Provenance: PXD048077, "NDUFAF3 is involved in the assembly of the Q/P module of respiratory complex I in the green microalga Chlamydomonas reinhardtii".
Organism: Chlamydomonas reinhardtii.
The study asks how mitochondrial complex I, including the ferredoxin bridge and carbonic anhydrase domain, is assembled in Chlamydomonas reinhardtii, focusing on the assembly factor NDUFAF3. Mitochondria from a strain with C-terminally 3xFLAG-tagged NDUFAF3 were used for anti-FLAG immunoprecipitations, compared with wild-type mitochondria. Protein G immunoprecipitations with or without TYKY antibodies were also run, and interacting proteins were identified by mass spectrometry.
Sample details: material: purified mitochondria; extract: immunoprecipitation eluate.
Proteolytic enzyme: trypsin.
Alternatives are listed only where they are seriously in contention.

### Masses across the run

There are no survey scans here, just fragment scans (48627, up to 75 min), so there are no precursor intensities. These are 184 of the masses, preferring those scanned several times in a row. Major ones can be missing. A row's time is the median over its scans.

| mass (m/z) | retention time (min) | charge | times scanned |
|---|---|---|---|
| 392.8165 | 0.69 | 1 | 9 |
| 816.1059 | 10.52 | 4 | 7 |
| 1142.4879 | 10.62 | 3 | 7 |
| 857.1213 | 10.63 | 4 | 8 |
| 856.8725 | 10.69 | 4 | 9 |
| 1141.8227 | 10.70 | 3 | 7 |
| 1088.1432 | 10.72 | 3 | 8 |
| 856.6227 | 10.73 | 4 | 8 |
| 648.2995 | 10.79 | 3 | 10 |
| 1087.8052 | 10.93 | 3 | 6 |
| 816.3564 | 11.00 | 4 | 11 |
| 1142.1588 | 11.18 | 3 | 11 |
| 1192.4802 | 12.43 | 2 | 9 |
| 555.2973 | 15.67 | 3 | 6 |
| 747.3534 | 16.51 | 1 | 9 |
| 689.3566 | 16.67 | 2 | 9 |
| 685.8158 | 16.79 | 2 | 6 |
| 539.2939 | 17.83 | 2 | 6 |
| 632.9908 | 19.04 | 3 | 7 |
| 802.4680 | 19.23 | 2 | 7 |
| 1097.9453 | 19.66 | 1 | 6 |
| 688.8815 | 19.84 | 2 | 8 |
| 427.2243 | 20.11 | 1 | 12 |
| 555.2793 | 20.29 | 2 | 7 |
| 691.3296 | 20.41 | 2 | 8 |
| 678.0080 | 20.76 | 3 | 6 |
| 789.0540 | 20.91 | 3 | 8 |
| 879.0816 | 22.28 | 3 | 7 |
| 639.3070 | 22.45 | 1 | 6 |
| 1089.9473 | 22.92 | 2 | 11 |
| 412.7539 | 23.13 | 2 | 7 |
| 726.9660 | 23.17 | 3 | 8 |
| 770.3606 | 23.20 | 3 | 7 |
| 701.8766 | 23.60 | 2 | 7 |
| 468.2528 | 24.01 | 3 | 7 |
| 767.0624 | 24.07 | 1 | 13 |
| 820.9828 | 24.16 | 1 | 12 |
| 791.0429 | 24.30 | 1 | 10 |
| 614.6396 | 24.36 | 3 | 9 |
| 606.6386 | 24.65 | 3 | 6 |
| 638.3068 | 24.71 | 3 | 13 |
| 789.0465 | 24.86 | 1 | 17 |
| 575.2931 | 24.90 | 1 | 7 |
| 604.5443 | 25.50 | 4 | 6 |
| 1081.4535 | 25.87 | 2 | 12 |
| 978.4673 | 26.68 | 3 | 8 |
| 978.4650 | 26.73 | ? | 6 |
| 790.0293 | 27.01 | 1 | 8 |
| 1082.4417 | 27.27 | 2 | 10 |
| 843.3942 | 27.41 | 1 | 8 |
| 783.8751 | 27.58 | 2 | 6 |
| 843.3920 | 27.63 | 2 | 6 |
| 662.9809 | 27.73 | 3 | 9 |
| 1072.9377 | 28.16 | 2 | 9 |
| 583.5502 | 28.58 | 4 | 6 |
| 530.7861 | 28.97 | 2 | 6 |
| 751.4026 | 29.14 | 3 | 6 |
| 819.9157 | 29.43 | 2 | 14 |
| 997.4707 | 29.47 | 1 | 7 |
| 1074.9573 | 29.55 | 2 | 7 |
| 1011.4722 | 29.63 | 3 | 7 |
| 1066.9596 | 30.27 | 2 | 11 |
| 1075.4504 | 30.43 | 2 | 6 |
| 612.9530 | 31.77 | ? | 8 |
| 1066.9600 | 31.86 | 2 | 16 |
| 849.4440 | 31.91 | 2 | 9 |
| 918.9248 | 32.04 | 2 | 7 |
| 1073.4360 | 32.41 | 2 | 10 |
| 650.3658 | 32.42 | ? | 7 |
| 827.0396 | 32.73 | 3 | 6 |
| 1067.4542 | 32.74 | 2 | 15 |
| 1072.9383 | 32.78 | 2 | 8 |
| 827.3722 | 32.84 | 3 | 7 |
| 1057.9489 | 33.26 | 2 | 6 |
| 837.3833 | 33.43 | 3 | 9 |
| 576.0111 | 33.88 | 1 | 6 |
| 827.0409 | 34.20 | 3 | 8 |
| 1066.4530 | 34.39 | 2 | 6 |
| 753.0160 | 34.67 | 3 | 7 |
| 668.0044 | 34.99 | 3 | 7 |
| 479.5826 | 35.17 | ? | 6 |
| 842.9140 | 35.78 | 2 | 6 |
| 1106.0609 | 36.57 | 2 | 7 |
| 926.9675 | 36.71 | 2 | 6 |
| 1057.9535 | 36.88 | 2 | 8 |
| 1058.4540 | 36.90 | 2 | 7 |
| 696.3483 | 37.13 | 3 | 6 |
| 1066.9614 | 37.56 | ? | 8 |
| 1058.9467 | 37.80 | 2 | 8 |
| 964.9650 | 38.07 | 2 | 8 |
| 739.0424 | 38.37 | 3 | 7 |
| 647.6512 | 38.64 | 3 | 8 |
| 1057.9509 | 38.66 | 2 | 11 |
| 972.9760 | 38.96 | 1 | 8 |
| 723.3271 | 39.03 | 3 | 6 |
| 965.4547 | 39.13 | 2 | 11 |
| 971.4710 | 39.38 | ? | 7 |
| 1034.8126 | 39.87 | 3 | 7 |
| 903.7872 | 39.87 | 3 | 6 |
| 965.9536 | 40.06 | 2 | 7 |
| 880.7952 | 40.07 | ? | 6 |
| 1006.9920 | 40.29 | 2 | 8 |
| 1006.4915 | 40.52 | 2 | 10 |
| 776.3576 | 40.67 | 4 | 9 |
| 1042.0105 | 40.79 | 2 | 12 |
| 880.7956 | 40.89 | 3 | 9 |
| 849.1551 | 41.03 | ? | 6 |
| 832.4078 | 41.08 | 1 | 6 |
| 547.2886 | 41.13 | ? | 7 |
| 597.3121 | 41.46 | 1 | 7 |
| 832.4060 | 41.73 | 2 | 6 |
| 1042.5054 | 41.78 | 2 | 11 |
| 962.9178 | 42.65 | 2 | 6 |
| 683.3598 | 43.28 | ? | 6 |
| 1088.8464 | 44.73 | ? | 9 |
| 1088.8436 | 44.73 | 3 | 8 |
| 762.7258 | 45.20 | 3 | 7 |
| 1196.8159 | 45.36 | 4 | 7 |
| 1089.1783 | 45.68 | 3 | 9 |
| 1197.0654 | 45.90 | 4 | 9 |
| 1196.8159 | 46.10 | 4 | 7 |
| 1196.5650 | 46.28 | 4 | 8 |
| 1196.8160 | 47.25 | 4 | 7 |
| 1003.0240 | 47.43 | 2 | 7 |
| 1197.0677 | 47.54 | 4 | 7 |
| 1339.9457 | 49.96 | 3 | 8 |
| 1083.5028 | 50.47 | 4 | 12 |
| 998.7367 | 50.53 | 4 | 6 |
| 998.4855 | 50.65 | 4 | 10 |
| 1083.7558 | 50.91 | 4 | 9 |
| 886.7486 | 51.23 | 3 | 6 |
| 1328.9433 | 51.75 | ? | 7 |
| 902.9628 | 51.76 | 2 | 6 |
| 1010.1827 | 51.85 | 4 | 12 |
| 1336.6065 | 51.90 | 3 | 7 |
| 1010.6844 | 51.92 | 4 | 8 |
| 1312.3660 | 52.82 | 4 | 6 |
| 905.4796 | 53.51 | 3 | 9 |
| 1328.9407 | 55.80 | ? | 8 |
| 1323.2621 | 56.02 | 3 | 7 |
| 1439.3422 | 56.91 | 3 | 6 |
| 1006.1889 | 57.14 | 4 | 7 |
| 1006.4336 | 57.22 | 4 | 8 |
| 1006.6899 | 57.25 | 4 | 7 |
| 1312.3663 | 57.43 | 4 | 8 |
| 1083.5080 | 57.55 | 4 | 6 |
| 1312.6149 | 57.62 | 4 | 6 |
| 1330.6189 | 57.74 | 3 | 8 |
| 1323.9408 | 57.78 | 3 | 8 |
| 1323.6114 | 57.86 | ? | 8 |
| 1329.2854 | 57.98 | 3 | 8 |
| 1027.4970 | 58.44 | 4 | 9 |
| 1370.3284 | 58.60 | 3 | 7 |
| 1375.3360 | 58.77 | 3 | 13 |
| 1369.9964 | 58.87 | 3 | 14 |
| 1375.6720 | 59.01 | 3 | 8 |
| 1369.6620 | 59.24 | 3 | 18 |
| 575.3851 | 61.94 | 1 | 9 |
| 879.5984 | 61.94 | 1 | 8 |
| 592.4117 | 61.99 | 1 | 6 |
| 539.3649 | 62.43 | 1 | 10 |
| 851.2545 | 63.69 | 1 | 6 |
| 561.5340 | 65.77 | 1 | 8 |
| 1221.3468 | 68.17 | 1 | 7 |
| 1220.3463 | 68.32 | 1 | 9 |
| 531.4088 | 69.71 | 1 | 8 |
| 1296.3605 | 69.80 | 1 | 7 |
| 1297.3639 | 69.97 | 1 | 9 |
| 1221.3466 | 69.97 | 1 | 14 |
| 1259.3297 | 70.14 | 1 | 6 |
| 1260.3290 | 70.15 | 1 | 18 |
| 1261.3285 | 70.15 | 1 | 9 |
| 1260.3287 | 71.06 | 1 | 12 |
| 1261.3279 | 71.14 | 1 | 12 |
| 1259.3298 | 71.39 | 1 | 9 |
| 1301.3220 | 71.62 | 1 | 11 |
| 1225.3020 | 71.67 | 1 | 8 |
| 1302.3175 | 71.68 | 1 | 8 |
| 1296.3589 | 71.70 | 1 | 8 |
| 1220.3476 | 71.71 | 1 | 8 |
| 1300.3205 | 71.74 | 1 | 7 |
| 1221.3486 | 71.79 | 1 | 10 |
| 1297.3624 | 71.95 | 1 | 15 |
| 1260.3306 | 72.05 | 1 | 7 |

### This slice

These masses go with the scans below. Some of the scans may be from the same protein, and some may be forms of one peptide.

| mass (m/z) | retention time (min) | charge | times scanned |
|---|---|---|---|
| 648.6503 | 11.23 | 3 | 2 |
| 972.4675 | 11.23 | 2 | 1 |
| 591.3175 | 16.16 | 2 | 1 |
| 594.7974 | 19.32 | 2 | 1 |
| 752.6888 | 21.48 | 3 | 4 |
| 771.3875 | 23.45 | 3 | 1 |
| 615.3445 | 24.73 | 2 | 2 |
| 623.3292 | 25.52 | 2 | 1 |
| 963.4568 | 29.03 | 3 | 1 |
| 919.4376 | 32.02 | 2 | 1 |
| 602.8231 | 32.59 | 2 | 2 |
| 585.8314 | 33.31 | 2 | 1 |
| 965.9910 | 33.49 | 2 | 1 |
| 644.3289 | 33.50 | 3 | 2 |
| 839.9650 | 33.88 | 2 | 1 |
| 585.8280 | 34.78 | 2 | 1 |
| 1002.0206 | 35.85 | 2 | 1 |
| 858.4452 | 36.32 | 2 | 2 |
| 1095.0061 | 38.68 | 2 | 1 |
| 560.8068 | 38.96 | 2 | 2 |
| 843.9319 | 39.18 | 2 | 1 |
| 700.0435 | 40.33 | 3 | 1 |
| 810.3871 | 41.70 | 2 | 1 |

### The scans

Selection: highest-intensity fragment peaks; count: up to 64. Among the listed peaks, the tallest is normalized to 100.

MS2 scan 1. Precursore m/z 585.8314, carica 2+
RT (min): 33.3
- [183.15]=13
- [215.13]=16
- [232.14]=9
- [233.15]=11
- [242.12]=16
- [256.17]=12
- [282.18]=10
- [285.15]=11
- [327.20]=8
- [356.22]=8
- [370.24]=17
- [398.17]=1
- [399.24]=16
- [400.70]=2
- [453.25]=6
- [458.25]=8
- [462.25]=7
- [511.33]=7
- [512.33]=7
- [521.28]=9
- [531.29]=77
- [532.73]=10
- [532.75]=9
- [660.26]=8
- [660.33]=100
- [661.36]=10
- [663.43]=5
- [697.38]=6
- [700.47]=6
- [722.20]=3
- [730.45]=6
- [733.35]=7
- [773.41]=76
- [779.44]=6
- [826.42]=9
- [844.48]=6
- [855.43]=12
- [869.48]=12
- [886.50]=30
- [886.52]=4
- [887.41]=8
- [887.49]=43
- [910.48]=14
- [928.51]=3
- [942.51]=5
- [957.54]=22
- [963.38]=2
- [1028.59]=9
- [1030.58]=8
Marked peaks:
ion	m/z
y2 +GR	232.14
y5 +GEL	531.29
y6 +E	660.33
y7 +L	773.41
y8 +L	886.50
y9 +A	957.54
y10 +A	1028.59
b4	285.15
b6 +LL	511.33
b8 +EG	697.38
b9 +E	826.42
y8-NH3	869.48
internal LLE	356.22
Suggested sequence: AAAALLEGELGR
Estimated confidence: high, 99%
Source protein: Uncharacterized protein (CHLRE_02g096800v5, A0A2K3E220)

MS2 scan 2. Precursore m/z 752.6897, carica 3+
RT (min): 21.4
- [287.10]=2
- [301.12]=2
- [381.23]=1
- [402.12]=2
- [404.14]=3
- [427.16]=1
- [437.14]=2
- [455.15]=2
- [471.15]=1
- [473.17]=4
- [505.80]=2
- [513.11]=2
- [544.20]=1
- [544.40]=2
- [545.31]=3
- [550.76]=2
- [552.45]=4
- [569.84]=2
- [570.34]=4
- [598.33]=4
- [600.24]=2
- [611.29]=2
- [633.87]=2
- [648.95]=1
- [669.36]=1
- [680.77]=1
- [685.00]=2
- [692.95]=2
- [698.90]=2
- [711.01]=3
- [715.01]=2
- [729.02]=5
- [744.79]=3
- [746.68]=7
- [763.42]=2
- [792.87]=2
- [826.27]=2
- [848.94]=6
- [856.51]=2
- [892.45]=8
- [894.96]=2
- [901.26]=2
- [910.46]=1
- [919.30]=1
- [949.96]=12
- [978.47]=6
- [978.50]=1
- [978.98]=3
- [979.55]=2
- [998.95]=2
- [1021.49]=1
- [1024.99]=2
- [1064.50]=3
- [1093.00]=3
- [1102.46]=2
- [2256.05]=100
Marked peaks:
ion	m/z
y4	545.31
y8(2+)	505.80
y9(2+) +Q	569.84
y10(2+) +Q	633.87
y14(2+)	848.94
y15(2+) +S	892.45
y16(2+) +D	949.96
y17(2+) +G	978.47
y19(2+) +GD	1064.50
y20(2+) +G	1093.00
b4	301.12
b6 +GD	473.17
b6-H2O	455.15
prec-H2O(3+)	746.68
prec	2256.05
internal GGDG	287.10
Suggested sequence: AGGDGDSGDEEQQRPVIEQIR
Estimated confidence: high, 99%
Source protein: Large ribosomal subunit protein uL23c (MRPL23, A0ABF7PHG0)

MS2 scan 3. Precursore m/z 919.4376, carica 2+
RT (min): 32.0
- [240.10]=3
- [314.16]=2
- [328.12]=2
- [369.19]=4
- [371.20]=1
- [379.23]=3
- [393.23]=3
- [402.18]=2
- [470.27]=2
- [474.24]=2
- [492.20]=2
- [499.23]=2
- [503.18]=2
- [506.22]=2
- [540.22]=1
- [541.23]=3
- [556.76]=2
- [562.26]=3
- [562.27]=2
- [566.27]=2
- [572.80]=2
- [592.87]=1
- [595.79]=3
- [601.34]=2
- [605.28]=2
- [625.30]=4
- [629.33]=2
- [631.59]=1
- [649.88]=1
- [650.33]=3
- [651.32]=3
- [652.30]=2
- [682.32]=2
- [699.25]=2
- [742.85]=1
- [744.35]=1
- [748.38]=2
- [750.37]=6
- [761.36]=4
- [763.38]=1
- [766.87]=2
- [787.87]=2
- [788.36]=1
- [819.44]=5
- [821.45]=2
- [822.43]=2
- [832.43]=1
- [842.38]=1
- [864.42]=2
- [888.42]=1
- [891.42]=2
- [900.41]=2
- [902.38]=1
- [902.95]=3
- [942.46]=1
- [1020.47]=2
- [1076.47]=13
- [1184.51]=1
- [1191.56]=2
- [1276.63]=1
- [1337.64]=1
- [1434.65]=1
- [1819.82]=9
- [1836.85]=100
Marked peaks: none
Suggested sequence: unidentified

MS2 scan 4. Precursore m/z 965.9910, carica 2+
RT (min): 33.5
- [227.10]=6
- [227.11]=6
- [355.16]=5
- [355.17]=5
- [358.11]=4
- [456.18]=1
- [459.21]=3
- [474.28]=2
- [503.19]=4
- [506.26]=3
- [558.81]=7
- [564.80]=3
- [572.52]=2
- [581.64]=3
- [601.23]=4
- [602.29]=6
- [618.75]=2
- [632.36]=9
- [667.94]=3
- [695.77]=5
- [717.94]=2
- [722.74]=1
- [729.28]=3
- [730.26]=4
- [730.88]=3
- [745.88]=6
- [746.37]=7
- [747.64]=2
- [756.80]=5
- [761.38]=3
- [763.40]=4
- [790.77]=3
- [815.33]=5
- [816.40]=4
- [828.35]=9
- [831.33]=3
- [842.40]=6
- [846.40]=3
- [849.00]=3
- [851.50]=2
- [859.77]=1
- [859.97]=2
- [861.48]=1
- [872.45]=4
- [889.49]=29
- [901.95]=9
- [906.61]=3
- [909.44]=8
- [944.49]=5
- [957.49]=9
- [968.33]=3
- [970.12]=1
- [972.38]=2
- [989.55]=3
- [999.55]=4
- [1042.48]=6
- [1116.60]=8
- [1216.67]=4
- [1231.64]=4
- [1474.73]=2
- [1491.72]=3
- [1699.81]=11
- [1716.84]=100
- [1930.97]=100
Marked peaks:
ion	m/z
y3 +WLR	474.28
y5 +TG	632.36
y6 +E	761.38
y7 +K	889.49
y9 +QV	1116.60
y9(2+)	558.81
y10 +D	1231.64
y12(2+) +QM	745.88
y14 +PE	1716.84
y15(2+) +T	909.44
b9	1042.48
y7-NH3	872.45
y14-NH3	1699.81
prec-NH3(2+)	957.49
prec	1930.97
internal PE	227.10
internal PEQ	355.16
internal QMDQ	503.19
internal PEQMD	601.23
internal PEQMDQ	729.28
Suggested sequence: LTPEQMDQVKETGWLR
Estimated confidence: high, 99%
Source protein: Large ribosomal subunit protein uL23c (MRPL23, A0ABF7PHG0)

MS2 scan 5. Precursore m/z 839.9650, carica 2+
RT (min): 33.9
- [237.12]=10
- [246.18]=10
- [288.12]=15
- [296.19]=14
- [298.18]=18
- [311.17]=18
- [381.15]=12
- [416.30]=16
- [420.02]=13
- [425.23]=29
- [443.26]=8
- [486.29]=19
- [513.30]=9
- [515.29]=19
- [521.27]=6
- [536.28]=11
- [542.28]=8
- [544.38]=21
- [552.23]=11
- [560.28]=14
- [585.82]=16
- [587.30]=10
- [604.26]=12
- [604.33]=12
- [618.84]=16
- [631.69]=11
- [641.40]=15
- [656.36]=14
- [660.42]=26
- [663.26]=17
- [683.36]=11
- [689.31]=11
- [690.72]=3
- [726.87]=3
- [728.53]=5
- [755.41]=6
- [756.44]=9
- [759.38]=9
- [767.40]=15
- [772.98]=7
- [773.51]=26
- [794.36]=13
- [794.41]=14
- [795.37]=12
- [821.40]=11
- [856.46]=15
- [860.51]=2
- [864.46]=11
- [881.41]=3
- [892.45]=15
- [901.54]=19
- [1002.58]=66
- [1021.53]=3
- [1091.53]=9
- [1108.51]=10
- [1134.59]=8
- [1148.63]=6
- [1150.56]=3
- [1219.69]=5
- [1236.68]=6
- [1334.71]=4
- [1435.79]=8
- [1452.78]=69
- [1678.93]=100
Marked peaks:
ion	m/z
y2 +VK	246.18
y4 +AV	416.30
y5 +K	544.38
y8 +EID	901.54
y9 +T	1002.58
y11 +AY	1236.68
y11(2+)	618.84
y12(2+) +E	683.36
y13 +S	1452.78
y13(2+)	726.87
b4	443.26
y6-H2O	641.40
y10-NH3	1148.63
b3-H2O	296.19
b4-H2O	425.23
prec	1678.93
internal SEA	288.12
Suggested sequence: LISEAYTEIDKAVVK
Estimated confidence: high, 99%
Source protein: Uncharacterized protein (CHLRE_12g494750v5, A8JDN4)

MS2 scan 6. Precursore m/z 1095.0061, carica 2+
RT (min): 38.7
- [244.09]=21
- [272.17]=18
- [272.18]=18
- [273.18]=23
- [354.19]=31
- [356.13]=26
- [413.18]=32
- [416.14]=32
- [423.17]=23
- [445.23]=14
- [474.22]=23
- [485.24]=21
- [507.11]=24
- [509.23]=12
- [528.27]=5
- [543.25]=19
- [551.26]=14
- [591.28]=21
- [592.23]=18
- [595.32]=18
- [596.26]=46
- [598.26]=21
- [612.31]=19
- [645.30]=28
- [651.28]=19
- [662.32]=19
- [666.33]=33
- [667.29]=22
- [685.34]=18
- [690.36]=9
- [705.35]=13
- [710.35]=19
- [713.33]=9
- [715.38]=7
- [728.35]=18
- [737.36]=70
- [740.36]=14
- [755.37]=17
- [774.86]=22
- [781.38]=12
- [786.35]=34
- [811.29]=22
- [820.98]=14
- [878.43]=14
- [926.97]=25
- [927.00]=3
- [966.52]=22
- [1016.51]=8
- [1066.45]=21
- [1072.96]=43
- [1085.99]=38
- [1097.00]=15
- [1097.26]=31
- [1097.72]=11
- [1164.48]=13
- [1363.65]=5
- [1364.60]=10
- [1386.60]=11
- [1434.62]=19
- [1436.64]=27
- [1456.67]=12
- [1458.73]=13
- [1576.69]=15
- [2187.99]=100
Marked peaks:
ion	m/z
y2 +PR	272.17
y5 +FGD	591.28
y6 +A	662.32
y13	1434.62
y15 +AA	1576.69
b4	485.24
b7 +QAA	755.37
y6-NH3	645.30
b5-NH3	596.26
b6-NH3	667.29
b7-H2O	737.36
prec-H2O(2+)	1085.99
Suggested sequence: QLQDQAAAWDEEAAAFGDPR
Estimated confidence: fairly high, 90%
Source protein: Uncharacterized protein (CHLRE_02g096800v5, A0A2K3E220)

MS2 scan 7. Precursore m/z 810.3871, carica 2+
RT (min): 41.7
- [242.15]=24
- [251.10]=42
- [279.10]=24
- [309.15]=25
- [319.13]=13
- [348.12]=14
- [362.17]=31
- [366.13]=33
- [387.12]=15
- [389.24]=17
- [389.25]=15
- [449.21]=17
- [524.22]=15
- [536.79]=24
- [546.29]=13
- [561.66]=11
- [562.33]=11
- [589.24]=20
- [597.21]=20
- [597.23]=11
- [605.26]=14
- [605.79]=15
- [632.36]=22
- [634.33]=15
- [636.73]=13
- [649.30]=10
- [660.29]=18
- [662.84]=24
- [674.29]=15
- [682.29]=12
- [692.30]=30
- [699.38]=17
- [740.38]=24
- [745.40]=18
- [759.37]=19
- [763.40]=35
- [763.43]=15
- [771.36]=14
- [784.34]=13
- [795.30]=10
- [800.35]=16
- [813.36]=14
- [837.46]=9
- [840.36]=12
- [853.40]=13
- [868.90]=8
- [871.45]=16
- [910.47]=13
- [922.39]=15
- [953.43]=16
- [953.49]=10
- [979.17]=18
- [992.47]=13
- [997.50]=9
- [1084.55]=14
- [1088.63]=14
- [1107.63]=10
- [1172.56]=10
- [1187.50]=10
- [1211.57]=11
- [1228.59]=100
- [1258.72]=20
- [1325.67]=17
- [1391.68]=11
Marked peaks:
ion	m/z
y3 +LEK	389.24
y6 +AAT	632.36
y7 +M	763.40
y8 +F	910.47
y9 +S	997.50
y10 +S	1084.55
y12 +GS	1228.59
b2 +DY	279.10
b4 +LG	449.21
y7-H2O	745.40
y12-NH3	1211.57
y12-H2O(2+)	605.79
b6-H2O	605.26
b7-H2O	692.30
a2	251.10
Suggested sequence: DYLGSSSFMAATLEK
Estimated confidence: high, 99%
Source protein: ATPase AAA-type core domain-containing protein (CHLRE_07g325762v5, A0A2K3DJI6)

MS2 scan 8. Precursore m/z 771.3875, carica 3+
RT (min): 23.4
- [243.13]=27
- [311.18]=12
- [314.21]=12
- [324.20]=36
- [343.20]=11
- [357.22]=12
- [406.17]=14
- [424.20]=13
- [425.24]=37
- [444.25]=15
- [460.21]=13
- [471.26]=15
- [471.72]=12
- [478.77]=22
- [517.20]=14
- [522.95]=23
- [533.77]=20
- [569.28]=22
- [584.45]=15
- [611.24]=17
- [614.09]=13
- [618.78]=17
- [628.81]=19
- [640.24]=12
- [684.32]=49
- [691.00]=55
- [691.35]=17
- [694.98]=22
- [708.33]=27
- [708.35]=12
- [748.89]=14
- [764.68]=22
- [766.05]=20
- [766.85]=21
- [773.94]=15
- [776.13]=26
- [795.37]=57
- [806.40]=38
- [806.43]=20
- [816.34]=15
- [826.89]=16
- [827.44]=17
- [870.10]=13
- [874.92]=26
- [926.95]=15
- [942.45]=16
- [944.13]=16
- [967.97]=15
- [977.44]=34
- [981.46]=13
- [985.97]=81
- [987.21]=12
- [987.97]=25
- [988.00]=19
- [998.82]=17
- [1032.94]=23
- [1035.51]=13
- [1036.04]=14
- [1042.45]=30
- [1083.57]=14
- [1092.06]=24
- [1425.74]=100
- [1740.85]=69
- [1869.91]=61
Marked peaks:
ion	m/z
y9	827.44
y12 +GAK	1083.57
y16	1425.74
y17(2+) +A	748.89
y18(2+) +D	806.40
y19 +E	1740.85
y20 +E	1869.91
y21(2+) +T	985.97
y22(2+) +V	1035.51
y23(2+) +L	1092.06
b2 +EL	243.13
y20-NH3(2+)	926.95
y21-NH3(2+)	977.44
b3-H2O	324.20
b4-H2O	425.24
a3	314.21
Suggested sequence: ELVTEEDAAAEAGAKPEAAAAAAR
Estimated confidence: fairly high, 90%
Source protein: Nuclear/nucleolar GTPase 2 (CHLRE_07g340050v5, A0A2K3DKG5)

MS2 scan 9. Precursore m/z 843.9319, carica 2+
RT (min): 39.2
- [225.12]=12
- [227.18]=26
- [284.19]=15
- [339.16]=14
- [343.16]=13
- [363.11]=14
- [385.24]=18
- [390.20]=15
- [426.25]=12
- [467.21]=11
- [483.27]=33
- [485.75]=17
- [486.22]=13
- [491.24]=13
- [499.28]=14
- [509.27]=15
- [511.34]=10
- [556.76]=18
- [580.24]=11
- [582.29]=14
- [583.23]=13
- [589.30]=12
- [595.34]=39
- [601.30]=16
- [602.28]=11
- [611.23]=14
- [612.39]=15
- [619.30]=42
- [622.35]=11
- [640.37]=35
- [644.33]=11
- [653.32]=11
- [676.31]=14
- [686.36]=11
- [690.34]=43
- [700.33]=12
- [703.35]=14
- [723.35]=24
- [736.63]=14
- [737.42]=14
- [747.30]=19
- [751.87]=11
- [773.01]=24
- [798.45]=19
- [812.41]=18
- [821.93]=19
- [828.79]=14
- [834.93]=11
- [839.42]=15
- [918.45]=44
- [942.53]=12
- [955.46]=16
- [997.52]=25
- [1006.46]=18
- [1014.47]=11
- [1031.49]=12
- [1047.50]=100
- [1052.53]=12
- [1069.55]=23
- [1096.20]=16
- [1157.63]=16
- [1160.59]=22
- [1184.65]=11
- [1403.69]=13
Marked peaks:
ion	m/z
y4	390.20
y5 +T	491.24
y6 +Q	619.30
y7 +A	690.34
y9 +DL	918.45
y10 +E	1047.50
y11 +L	1160.59
y13 +EN	1403.69
y14(2+) +V	751.87
b3 +LAV	284.19
b6 +ENL	640.37
b9 +EDL	997.52
y6-H2O	601.30
y6-NH3	602.28
b5-H2O	509.27
b6-H2O	622.35
prec-H2O(2+)	834.93
internal VEN	343.16
internal ENLE	486.22
Suggested sequence: LAVENLEDLAQTAGDK
Estimated confidence: high, 99%
Source protein: Nuclear/nucleolar GTPase 2 (CHLRE_07g340050v5, A0A2K3DKG5)

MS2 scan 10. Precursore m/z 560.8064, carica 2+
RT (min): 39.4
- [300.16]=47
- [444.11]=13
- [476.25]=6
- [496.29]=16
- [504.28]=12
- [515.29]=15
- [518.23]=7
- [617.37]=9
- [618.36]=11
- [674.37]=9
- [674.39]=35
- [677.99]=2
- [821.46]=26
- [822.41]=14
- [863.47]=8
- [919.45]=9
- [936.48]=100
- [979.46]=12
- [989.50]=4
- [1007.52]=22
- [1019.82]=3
Marked peaks:
ion	m/z
y4	504.28
y5 +L	617.37
y6 +G	674.39
y7 +F	821.46
y8 +D	936.48
y9 +A	1007.52
b3 +LAD	300.16
y8-NH3	919.45
y9-H2O	989.50
Suggested sequence: LADFGLSELR
Estimated confidence: high, 99%
Source protein: Protein kinase domain-containing protein (CHLRE_06g274550v5, A0A2K3DNJ6)

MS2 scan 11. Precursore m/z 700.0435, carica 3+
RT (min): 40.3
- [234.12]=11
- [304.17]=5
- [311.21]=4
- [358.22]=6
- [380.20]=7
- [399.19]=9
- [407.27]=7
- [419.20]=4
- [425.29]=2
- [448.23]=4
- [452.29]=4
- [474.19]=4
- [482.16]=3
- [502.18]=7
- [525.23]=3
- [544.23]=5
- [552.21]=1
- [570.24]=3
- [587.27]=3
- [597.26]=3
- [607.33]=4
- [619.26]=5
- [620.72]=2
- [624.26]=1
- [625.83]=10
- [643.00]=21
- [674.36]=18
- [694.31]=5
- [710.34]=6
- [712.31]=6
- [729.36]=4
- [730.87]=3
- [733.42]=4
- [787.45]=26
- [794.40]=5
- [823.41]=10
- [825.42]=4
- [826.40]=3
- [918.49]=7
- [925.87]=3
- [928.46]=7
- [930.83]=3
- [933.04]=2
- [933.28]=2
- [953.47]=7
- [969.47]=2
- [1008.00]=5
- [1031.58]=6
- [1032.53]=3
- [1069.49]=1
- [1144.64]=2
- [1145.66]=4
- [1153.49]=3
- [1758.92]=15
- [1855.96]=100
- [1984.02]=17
Marked peaks:
ion	m/z
y2 +ER	304.17
y5 +QKN	674.36
y6 +I	787.45
y7 +M	918.49
y8 +L	1031.58
y9 +I	1144.64
y14(2+)	823.41
y15 +L	1758.92
y16 +P	1855.96
y17(3+) +A	643.00
y18 +G	1984.02
b5	452.29
b10	953.47
y9 iso1	1145.66
Suggested sequence: IGAPLGEDEAILMIQKNER isolated at M+1
Estimated confidence: high, 99%
Source protein: ATPase AAA-type core domain-containing protein (CHLRE_07g325762v5, A0A2K3DJI6)

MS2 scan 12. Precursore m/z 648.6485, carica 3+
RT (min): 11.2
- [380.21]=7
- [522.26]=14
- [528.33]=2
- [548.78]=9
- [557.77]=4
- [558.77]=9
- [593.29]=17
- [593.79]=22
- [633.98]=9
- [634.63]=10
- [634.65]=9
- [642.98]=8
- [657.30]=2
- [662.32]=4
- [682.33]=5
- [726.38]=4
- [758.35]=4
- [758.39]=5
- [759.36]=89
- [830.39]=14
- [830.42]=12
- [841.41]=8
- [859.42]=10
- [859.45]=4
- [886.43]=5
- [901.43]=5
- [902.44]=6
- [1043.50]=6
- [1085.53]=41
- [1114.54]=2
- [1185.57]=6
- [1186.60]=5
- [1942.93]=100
Marked peaks:
ion	m/z
y5	662.32
y6 +P	759.36
y7 +A	830.39
y8 +A	901.43
y10 +PS	1085.53
y11(2+) +T	593.79
b9	859.42
b11 +PS	1043.50
b11(2+)	522.26
b12 +A	1114.54
b12(2+)	557.77
b13 +A	1185.57
b13(2+)	593.29
b9-H2O	841.41
prec-NH3(3+)	642.98
Suggested sequence: AIKGSADDTPSAAPEQETR
Estimated confidence: fairly high, 90%
Source protein: Large ribosomal subunit protein uL23c (MRPL23, A0ABF7PHG0)

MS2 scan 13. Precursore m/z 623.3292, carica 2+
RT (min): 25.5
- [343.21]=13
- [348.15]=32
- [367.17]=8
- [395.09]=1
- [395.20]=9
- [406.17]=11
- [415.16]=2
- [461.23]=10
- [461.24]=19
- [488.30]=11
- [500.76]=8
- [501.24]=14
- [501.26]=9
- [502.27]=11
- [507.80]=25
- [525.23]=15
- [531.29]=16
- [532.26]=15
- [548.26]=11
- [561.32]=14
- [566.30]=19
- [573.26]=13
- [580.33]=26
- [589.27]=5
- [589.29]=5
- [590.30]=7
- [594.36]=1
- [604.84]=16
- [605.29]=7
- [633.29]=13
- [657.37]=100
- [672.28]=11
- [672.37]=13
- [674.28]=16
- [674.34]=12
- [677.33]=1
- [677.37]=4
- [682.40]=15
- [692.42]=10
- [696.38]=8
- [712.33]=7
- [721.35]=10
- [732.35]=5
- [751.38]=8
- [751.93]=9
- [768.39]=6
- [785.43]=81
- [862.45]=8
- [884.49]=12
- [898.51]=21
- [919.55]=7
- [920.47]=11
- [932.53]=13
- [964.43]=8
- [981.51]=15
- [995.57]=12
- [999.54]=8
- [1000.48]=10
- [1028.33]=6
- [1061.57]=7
Marked peaks:
ion	m/z
y6	657.37
y7 +Q	785.43
y8 +L	898.51
y9 +Y	1061.57
y9(2+)	531.29
b3 +SPY	348.15
b4 +L	461.24
b5 +Q	589.29
y7-NH3	768.39
Suggested sequence: SPYLQPLSGQR
Estimated confidence: fairly high, 90%
Source protein: Uncharacterized protein (CHLRE_12g484900v5, A0A2K3D1R4)

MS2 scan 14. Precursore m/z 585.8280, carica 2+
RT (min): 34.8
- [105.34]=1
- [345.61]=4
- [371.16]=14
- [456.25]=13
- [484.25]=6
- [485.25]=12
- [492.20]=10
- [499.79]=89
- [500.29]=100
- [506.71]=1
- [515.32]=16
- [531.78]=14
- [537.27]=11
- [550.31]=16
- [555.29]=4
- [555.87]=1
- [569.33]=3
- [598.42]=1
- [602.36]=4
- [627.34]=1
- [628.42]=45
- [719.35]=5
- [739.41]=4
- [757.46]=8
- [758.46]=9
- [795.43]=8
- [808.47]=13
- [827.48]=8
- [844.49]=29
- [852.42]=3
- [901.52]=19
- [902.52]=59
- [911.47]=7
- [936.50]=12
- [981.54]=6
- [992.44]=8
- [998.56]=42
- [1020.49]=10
Marked peaks:
ion	m/z
y4	515.32
y5 +L	628.42
y6 +E	757.46
y7 +S	844.49
y8 +G	901.52
y9 +P	998.56
y9(2+)	499.79
y10(2+) +T	550.31
y9-NH3	981.54
internal PGSE	371.16
y9(2+) iso1	500.29
Suggested sequence: ATPGSELLNLR
Estimated confidence: high, 99%
Source protein: RING-type E3 ubiquitin transferase (cysteine targeting) (CHLRE_17g698800v5, A0A2K3CNT4)

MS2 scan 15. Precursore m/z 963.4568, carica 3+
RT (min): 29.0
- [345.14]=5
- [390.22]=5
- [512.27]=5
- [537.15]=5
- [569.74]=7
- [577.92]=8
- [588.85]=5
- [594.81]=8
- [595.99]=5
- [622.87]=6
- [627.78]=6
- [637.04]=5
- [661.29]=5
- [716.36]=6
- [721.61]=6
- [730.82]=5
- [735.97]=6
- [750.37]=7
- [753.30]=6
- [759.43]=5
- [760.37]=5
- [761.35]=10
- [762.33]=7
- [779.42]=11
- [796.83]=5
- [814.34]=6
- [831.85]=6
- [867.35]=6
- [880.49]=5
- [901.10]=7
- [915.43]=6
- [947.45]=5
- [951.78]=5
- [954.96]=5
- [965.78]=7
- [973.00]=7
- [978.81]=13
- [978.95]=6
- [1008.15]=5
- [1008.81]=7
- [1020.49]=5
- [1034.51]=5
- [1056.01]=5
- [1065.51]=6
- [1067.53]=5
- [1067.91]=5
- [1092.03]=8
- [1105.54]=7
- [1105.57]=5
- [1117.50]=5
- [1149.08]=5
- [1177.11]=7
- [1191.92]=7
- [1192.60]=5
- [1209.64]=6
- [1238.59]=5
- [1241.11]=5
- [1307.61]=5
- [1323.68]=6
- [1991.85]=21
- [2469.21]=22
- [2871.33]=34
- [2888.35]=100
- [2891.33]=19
Marked peaks:
ion	m/z
y6	661.29
y7 +V	760.37
y18(2+)	954.96
y24	2469.21
b4-H2O	345.14
b9-H2O	762.33
b22-H2O(2+)	1056.01
b23-H2O(2+)	1105.54
prec	2888.35
Suggested sequence: TSSSGSSSVAEATHVPSEQLSVVEDGGQR
Estimated confidence: low, 60%
Source protein: Uncharacterized protein (CHLRE_02g096800v5, A0A2K3E220), if the peptide is right

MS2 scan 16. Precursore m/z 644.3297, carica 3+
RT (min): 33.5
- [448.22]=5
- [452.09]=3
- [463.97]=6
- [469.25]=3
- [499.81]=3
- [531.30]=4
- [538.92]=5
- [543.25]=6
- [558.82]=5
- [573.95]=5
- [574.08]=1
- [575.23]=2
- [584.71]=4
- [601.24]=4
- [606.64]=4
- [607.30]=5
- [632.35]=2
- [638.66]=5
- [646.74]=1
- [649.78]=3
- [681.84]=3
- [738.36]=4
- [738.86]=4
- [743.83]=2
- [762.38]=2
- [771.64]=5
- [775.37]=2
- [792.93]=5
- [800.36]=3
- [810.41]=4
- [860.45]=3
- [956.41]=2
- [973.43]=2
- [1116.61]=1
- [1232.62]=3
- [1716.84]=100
The same neutral mass as scan 4, at another charge and at about the same time. The peaks in common include scan 4's y5, y9, y9(2+) and y14.
Marked peaks:
ion	m/z
y4	531.30
y5 +T	632.35
y9	1116.61
y9(2+)	558.82
y11(2+) +MD	681.84
y13(2+) +EQ	810.41
y14 +P	1716.84
y15(3+) +T	606.64
prec-NH3(3+)	638.66
Suggested sequence: LTPEQMDQVKETGWLR
Estimated confidence: fairly high, 90%
Source protein: Large ribosomal subunit protein uL23c (MRPL23, A0ABF7PHG0)

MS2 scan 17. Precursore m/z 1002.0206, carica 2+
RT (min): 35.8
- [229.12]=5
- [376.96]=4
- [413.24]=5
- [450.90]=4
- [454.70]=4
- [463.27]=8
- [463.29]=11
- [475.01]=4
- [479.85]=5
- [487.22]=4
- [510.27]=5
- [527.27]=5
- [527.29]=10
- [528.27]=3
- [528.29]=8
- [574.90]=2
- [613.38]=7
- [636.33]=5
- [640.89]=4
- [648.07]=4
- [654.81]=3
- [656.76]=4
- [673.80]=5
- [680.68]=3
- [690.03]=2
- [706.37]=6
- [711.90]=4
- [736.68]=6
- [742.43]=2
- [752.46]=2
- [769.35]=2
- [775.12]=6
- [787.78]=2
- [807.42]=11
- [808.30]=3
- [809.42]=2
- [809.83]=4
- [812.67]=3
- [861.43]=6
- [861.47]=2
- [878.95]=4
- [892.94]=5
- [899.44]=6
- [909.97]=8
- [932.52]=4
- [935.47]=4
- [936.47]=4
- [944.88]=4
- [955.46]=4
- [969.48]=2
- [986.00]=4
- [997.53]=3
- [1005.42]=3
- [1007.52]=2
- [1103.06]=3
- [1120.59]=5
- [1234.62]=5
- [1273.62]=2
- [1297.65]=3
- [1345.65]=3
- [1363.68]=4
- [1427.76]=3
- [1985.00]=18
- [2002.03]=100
Relative to scan 9, this peptide measures about 316.18 Da heavier. The peaks in common include that scan's b9. Moved by the same mass: scan 9's y4 to 706.37 (y7 here), y5 to 807.42 (y8 here), y6 to 935.47 (y9 here), y9 to 1234.62 (y12 here), y10 to 1363.68 (y13 here).
Marked peaks:
ion	m/z
y4	463.29
y7 +AGD	706.37
y8 +T	807.42
y9 +Q	935.47
y12 +DLA	1234.62
y13 +E	1363.68
y17(2+)	909.97
b4	413.24
b5 +N	527.29
b9	997.53
b12 +AQT	1297.65
y13-H2O	1345.65
y18-H2O(2+)	936.47
Suggested sequence: LAVENLEDLAQTAGDKSTK
Estimated confidence: high, 99%
Source protein: Nuclear/nucleolar GTPase 2 (CHLRE_07g340050v5, A0A2K3DKG5)

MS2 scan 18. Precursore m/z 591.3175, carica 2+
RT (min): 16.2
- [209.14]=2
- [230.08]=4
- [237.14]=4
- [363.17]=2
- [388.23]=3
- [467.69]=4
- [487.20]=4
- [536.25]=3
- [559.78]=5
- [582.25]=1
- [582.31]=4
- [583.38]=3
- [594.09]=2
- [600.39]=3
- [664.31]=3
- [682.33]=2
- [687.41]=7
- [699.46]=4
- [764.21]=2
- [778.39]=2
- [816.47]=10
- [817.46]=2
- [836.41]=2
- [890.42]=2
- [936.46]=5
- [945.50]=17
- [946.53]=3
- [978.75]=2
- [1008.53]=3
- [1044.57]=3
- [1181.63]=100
Marked peaks:
ion	m/z
y3 +VNR	388.23
y5 +VL	600.39
y6 +S	687.41
y8 +EE	945.50
y9 +V	1044.57
b5	582.25
a2	209.14
prec-H2O(2+)	582.31
prec	1181.63
Suggested sequence: HVEESVLVNR
Estimated confidence: high, 99%
Source protein: Uncharacterized protein (CHLRE_12g484900v5, A0A2K3D1R4)

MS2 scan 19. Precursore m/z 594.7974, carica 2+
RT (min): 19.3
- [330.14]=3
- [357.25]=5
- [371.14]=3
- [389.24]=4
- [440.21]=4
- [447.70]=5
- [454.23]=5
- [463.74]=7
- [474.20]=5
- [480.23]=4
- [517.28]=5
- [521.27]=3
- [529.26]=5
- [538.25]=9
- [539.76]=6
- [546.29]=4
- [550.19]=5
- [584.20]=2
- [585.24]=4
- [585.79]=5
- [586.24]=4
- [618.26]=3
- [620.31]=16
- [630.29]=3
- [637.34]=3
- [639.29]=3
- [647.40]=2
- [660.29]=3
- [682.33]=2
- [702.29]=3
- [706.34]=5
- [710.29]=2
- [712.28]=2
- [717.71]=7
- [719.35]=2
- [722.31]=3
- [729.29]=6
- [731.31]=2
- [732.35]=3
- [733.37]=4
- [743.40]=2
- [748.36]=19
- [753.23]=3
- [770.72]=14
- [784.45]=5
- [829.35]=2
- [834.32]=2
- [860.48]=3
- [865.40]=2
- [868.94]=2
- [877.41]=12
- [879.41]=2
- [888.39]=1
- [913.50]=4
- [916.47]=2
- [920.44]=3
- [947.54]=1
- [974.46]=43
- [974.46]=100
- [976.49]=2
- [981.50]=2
Marked peaks:
ion	m/z
y5	620.31
y6 +Q	748.36
y7 +E	877.41
y8 +P	974.46
y9(2+) +T	538.25
prec-H2O(2+)	585.79
internal MDQV	474.20
Suggested sequence: LTPEQMDQVK
Estimated confidence: medium, 80%
Source protein: Large ribosomal subunit protein uL23c (MRPL23, A0ABF7PHG0), if the peptide is right

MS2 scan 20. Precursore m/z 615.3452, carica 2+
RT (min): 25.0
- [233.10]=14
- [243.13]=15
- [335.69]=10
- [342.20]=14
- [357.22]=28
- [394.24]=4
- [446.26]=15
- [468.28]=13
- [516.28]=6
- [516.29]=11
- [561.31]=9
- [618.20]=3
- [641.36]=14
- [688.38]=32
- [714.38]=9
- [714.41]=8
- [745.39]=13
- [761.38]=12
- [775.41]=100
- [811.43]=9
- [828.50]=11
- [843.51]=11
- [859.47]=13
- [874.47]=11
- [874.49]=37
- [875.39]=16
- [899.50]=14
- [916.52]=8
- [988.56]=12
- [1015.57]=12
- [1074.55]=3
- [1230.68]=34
Marked peaks:
ion	m/z
y5	516.29
y7 +AT	688.38
y8 +S	775.41
y9 +V	874.47
b2 +EL	243.13
b7	714.41
y7-H2O(2+)	335.69
Suggested sequence: ELLVSATAAQAR
Estimated confidence: fairly high, 90%
Source protein: Nuclear/nucleolar GTPase 2 (CHLRE_07g340050v5, A0A2K3DKG5)

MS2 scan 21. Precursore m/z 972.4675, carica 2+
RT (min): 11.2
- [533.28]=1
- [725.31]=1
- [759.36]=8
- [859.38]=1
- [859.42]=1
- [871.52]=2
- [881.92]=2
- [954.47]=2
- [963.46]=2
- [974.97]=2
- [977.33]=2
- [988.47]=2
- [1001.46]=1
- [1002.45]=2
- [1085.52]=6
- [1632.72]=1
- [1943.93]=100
The same neutral mass as scan 12, at another charge and at about the same time. Shared peaks include scan 12's b9, y6 and y10.
Marked peaks:
ion	m/z
y4	533.28
y6 +PE	759.36
y9 +SAA	988.47
y10 +P	1085.52
b9	859.42
prec-H2O(2+)	963.46
prec	1943.93
Suggested sequence: AIKGSADDTPSAAPEQETR
Estimated confidence: low, 60%
Source protein: Large ribosomal subunit protein uL23c (MRPL23, A0ABF7PHG0), if the peptide is right

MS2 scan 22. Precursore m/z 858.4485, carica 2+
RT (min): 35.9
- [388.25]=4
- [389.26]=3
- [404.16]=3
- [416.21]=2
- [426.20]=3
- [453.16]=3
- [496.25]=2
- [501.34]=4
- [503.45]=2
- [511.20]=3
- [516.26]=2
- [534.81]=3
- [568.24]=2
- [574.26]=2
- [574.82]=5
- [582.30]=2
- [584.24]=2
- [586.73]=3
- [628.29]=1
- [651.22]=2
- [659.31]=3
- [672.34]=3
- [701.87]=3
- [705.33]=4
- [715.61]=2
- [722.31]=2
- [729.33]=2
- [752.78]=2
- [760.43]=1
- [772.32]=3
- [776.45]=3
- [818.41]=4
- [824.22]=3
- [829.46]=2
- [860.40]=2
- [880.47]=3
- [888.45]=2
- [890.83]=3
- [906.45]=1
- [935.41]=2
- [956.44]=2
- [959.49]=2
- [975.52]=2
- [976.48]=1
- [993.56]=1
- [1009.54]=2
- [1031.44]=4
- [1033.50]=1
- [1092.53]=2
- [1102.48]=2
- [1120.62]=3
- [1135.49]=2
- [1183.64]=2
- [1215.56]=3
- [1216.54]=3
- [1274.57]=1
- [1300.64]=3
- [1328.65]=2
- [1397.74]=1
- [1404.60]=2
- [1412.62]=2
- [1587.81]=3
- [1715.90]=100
Marked peaks:
ion	m/z
y3 +LQK	388.25
y4 +L	501.34
b8	1031.44
b9 +A	1102.48
b10 +I	1215.56
b11 +L	1328.65
y13-NH3	1587.81
a11	1300.64
Suggested sequence: (pyro)-QYEIDRENAILLQK
Estimated confidence: low, 50%
Source protein: Uncharacterized protein (CHLRE_12g484900v5, A0A2K3D1R4), if the peptide is right

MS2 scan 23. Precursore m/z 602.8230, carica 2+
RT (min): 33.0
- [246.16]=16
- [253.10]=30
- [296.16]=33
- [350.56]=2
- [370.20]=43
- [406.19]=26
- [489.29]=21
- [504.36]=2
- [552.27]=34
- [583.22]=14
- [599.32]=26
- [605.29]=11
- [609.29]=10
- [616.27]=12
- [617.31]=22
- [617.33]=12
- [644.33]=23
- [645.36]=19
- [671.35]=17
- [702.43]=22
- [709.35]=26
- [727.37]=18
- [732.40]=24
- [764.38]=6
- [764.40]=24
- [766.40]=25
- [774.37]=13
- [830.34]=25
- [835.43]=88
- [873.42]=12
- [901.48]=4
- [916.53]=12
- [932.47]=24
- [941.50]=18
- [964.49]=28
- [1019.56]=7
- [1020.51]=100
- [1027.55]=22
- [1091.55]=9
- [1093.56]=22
Marked peaks:
ion	m/z
y2 +AR	246.16
y5 +EEL	617.33
y6 +F	764.40
y7 +A	835.43
y10 +GGA	1020.51
y11 +A	1091.55
b5	370.20
y5-H2O	599.32
Suggested sequence: LAGGAAFEELAR
Estimated confidence: fairly high, 90%
Source protein: Peptidyl-prolyl cis-trans isomerase (CHLRE_07g350400v5, A0A2K3DL91)

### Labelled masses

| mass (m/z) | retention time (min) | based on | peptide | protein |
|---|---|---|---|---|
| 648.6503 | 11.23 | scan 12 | AIKGSADDTPSAAPEQETR | MRPL23 |
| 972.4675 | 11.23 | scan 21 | AIKGSADDTPSAAPEQETR (uncertain) | MRPL23, if the peptide is right |
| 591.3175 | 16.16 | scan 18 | HVEESVLVNR | Uncharacterized protein (A0A2K3D1R4) |
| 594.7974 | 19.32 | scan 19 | LTPEQMDQVK (uncertain) | MRPL23, if the peptide is right |
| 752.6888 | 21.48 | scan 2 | AGGDGDSGDEEQQRPVIEQIR | MRPL23 |
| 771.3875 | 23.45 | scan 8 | ELVTEEDAAAEAGAKPEAAAAAAR | Nuclear/nucleolar GTPase 2 (A0A2K3DKG5) |
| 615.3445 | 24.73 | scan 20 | ELLVSATAAQAR | Nuclear/nucleolar GTPase 2 (A0A2K3DKG5) |
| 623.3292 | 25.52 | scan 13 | SPYLQPLSGQR | Uncharacterized protein (A0A2K3D1R4) |
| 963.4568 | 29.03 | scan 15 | TSSSGSSSVAEATHVPSEQLSVVEDGGQR (uncertain) | Uncharacterized protein (A0A2K3E220), if the peptide is right |
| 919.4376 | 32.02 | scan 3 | unassigned | - |
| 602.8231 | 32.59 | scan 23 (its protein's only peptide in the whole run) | LAGGAAFEELAR | Peptidyl-prolyl cis-trans isomerase (A0A2K3DL91) (rests on one peptide) |
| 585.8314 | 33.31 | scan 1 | AAAALLEGELGR | Uncharacterized protein (A0A2K3E220) |
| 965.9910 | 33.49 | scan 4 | LTPEQMDQVKETGWLR | MRPL23 |
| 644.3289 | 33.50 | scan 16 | LTPEQMDQVKETGWLR | MRPL23 |
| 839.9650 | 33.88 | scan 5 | LISEAYTEIDKAVVK | Uncharacterized protein (A8JDN4) |
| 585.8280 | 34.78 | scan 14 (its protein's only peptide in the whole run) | ATPGSELLNLR | RING-type E3 ubiquitin transferase (cysteine targeting) (A0A2K3CNT4) (rests on one peptide) |
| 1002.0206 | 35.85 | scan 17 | LAVENLEDLAQTAGDKSTK | Nuclear/nucleolar GTPase 2 (A0A2K3DKG5) |
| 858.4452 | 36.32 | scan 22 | (pyro)-QYEIDRENAILLQK (only a guess) | Uncharacterized protein (A0A2K3D1R4), if the peptide is right |
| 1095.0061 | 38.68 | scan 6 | QLQDQAAAWDEEAAAFGDPR | Uncharacterized protein (A0A2K3E220) |
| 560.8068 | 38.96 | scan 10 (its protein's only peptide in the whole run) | LADFGLSELR | Protein kinase domain-containing protein (A0A2K3DNJ6) (rests on one peptide) |
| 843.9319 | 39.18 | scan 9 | LAVENLEDLAQTAGDK | Nuclear/nucleolar GTPase 2 (A0A2K3DKG5) |
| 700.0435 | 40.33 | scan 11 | IGAPLGEDEAILMIQKNER isolated at M+1 | ATPase AAA-type core domain-containing protein (A0A2K3DJI6) |
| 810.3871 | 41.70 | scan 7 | DYLGSSSFMAATLEK | ATPase AAA-type core domain-containing protein (A0A2K3DJI6) |

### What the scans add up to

- Scans 1 and 6: 2 peptides of Uncharacterized protein (CHLRE_02g096800v5, A0A2K3E220). These scans cover residues 242-253 and 534-553 of its 877 residues. Scan 15 may belong here too.
- Scans 2, 4, 12 and 16: 3 peptides of Large ribosomal subunit protein uL23c (MRPL23, A0ABF7PHG0). These scans cover residues 16-34, 68-83 and 163-183 of its 226 residues. Scans 19 and 21 may belong here too.
- Scans 7 and 11: 2 peptides of ATPase AAA-type core domain-containing protein (CHLRE_07g325762v5, A0A2K3DJI6). These scans cover residues 156-174 and 520-534 of its 836 residues.
- Scans 8, 9, 17 and 20: 4 peptides of Nuclear/nucleolar GTPase 2 (CHLRE_07g340050v5, A0A2K3DKG5). These scans cover residues 162-180, 509-532 and 536-547 of its 798 residues.
- Scans 13 and 18: 2 peptides of Uncharacterized protein (CHLRE_12g484900v5, A0A2K3D1R4). These scans cover residues 181-190 and 215-225 of its 547 residues. Scan 22 may belong here too.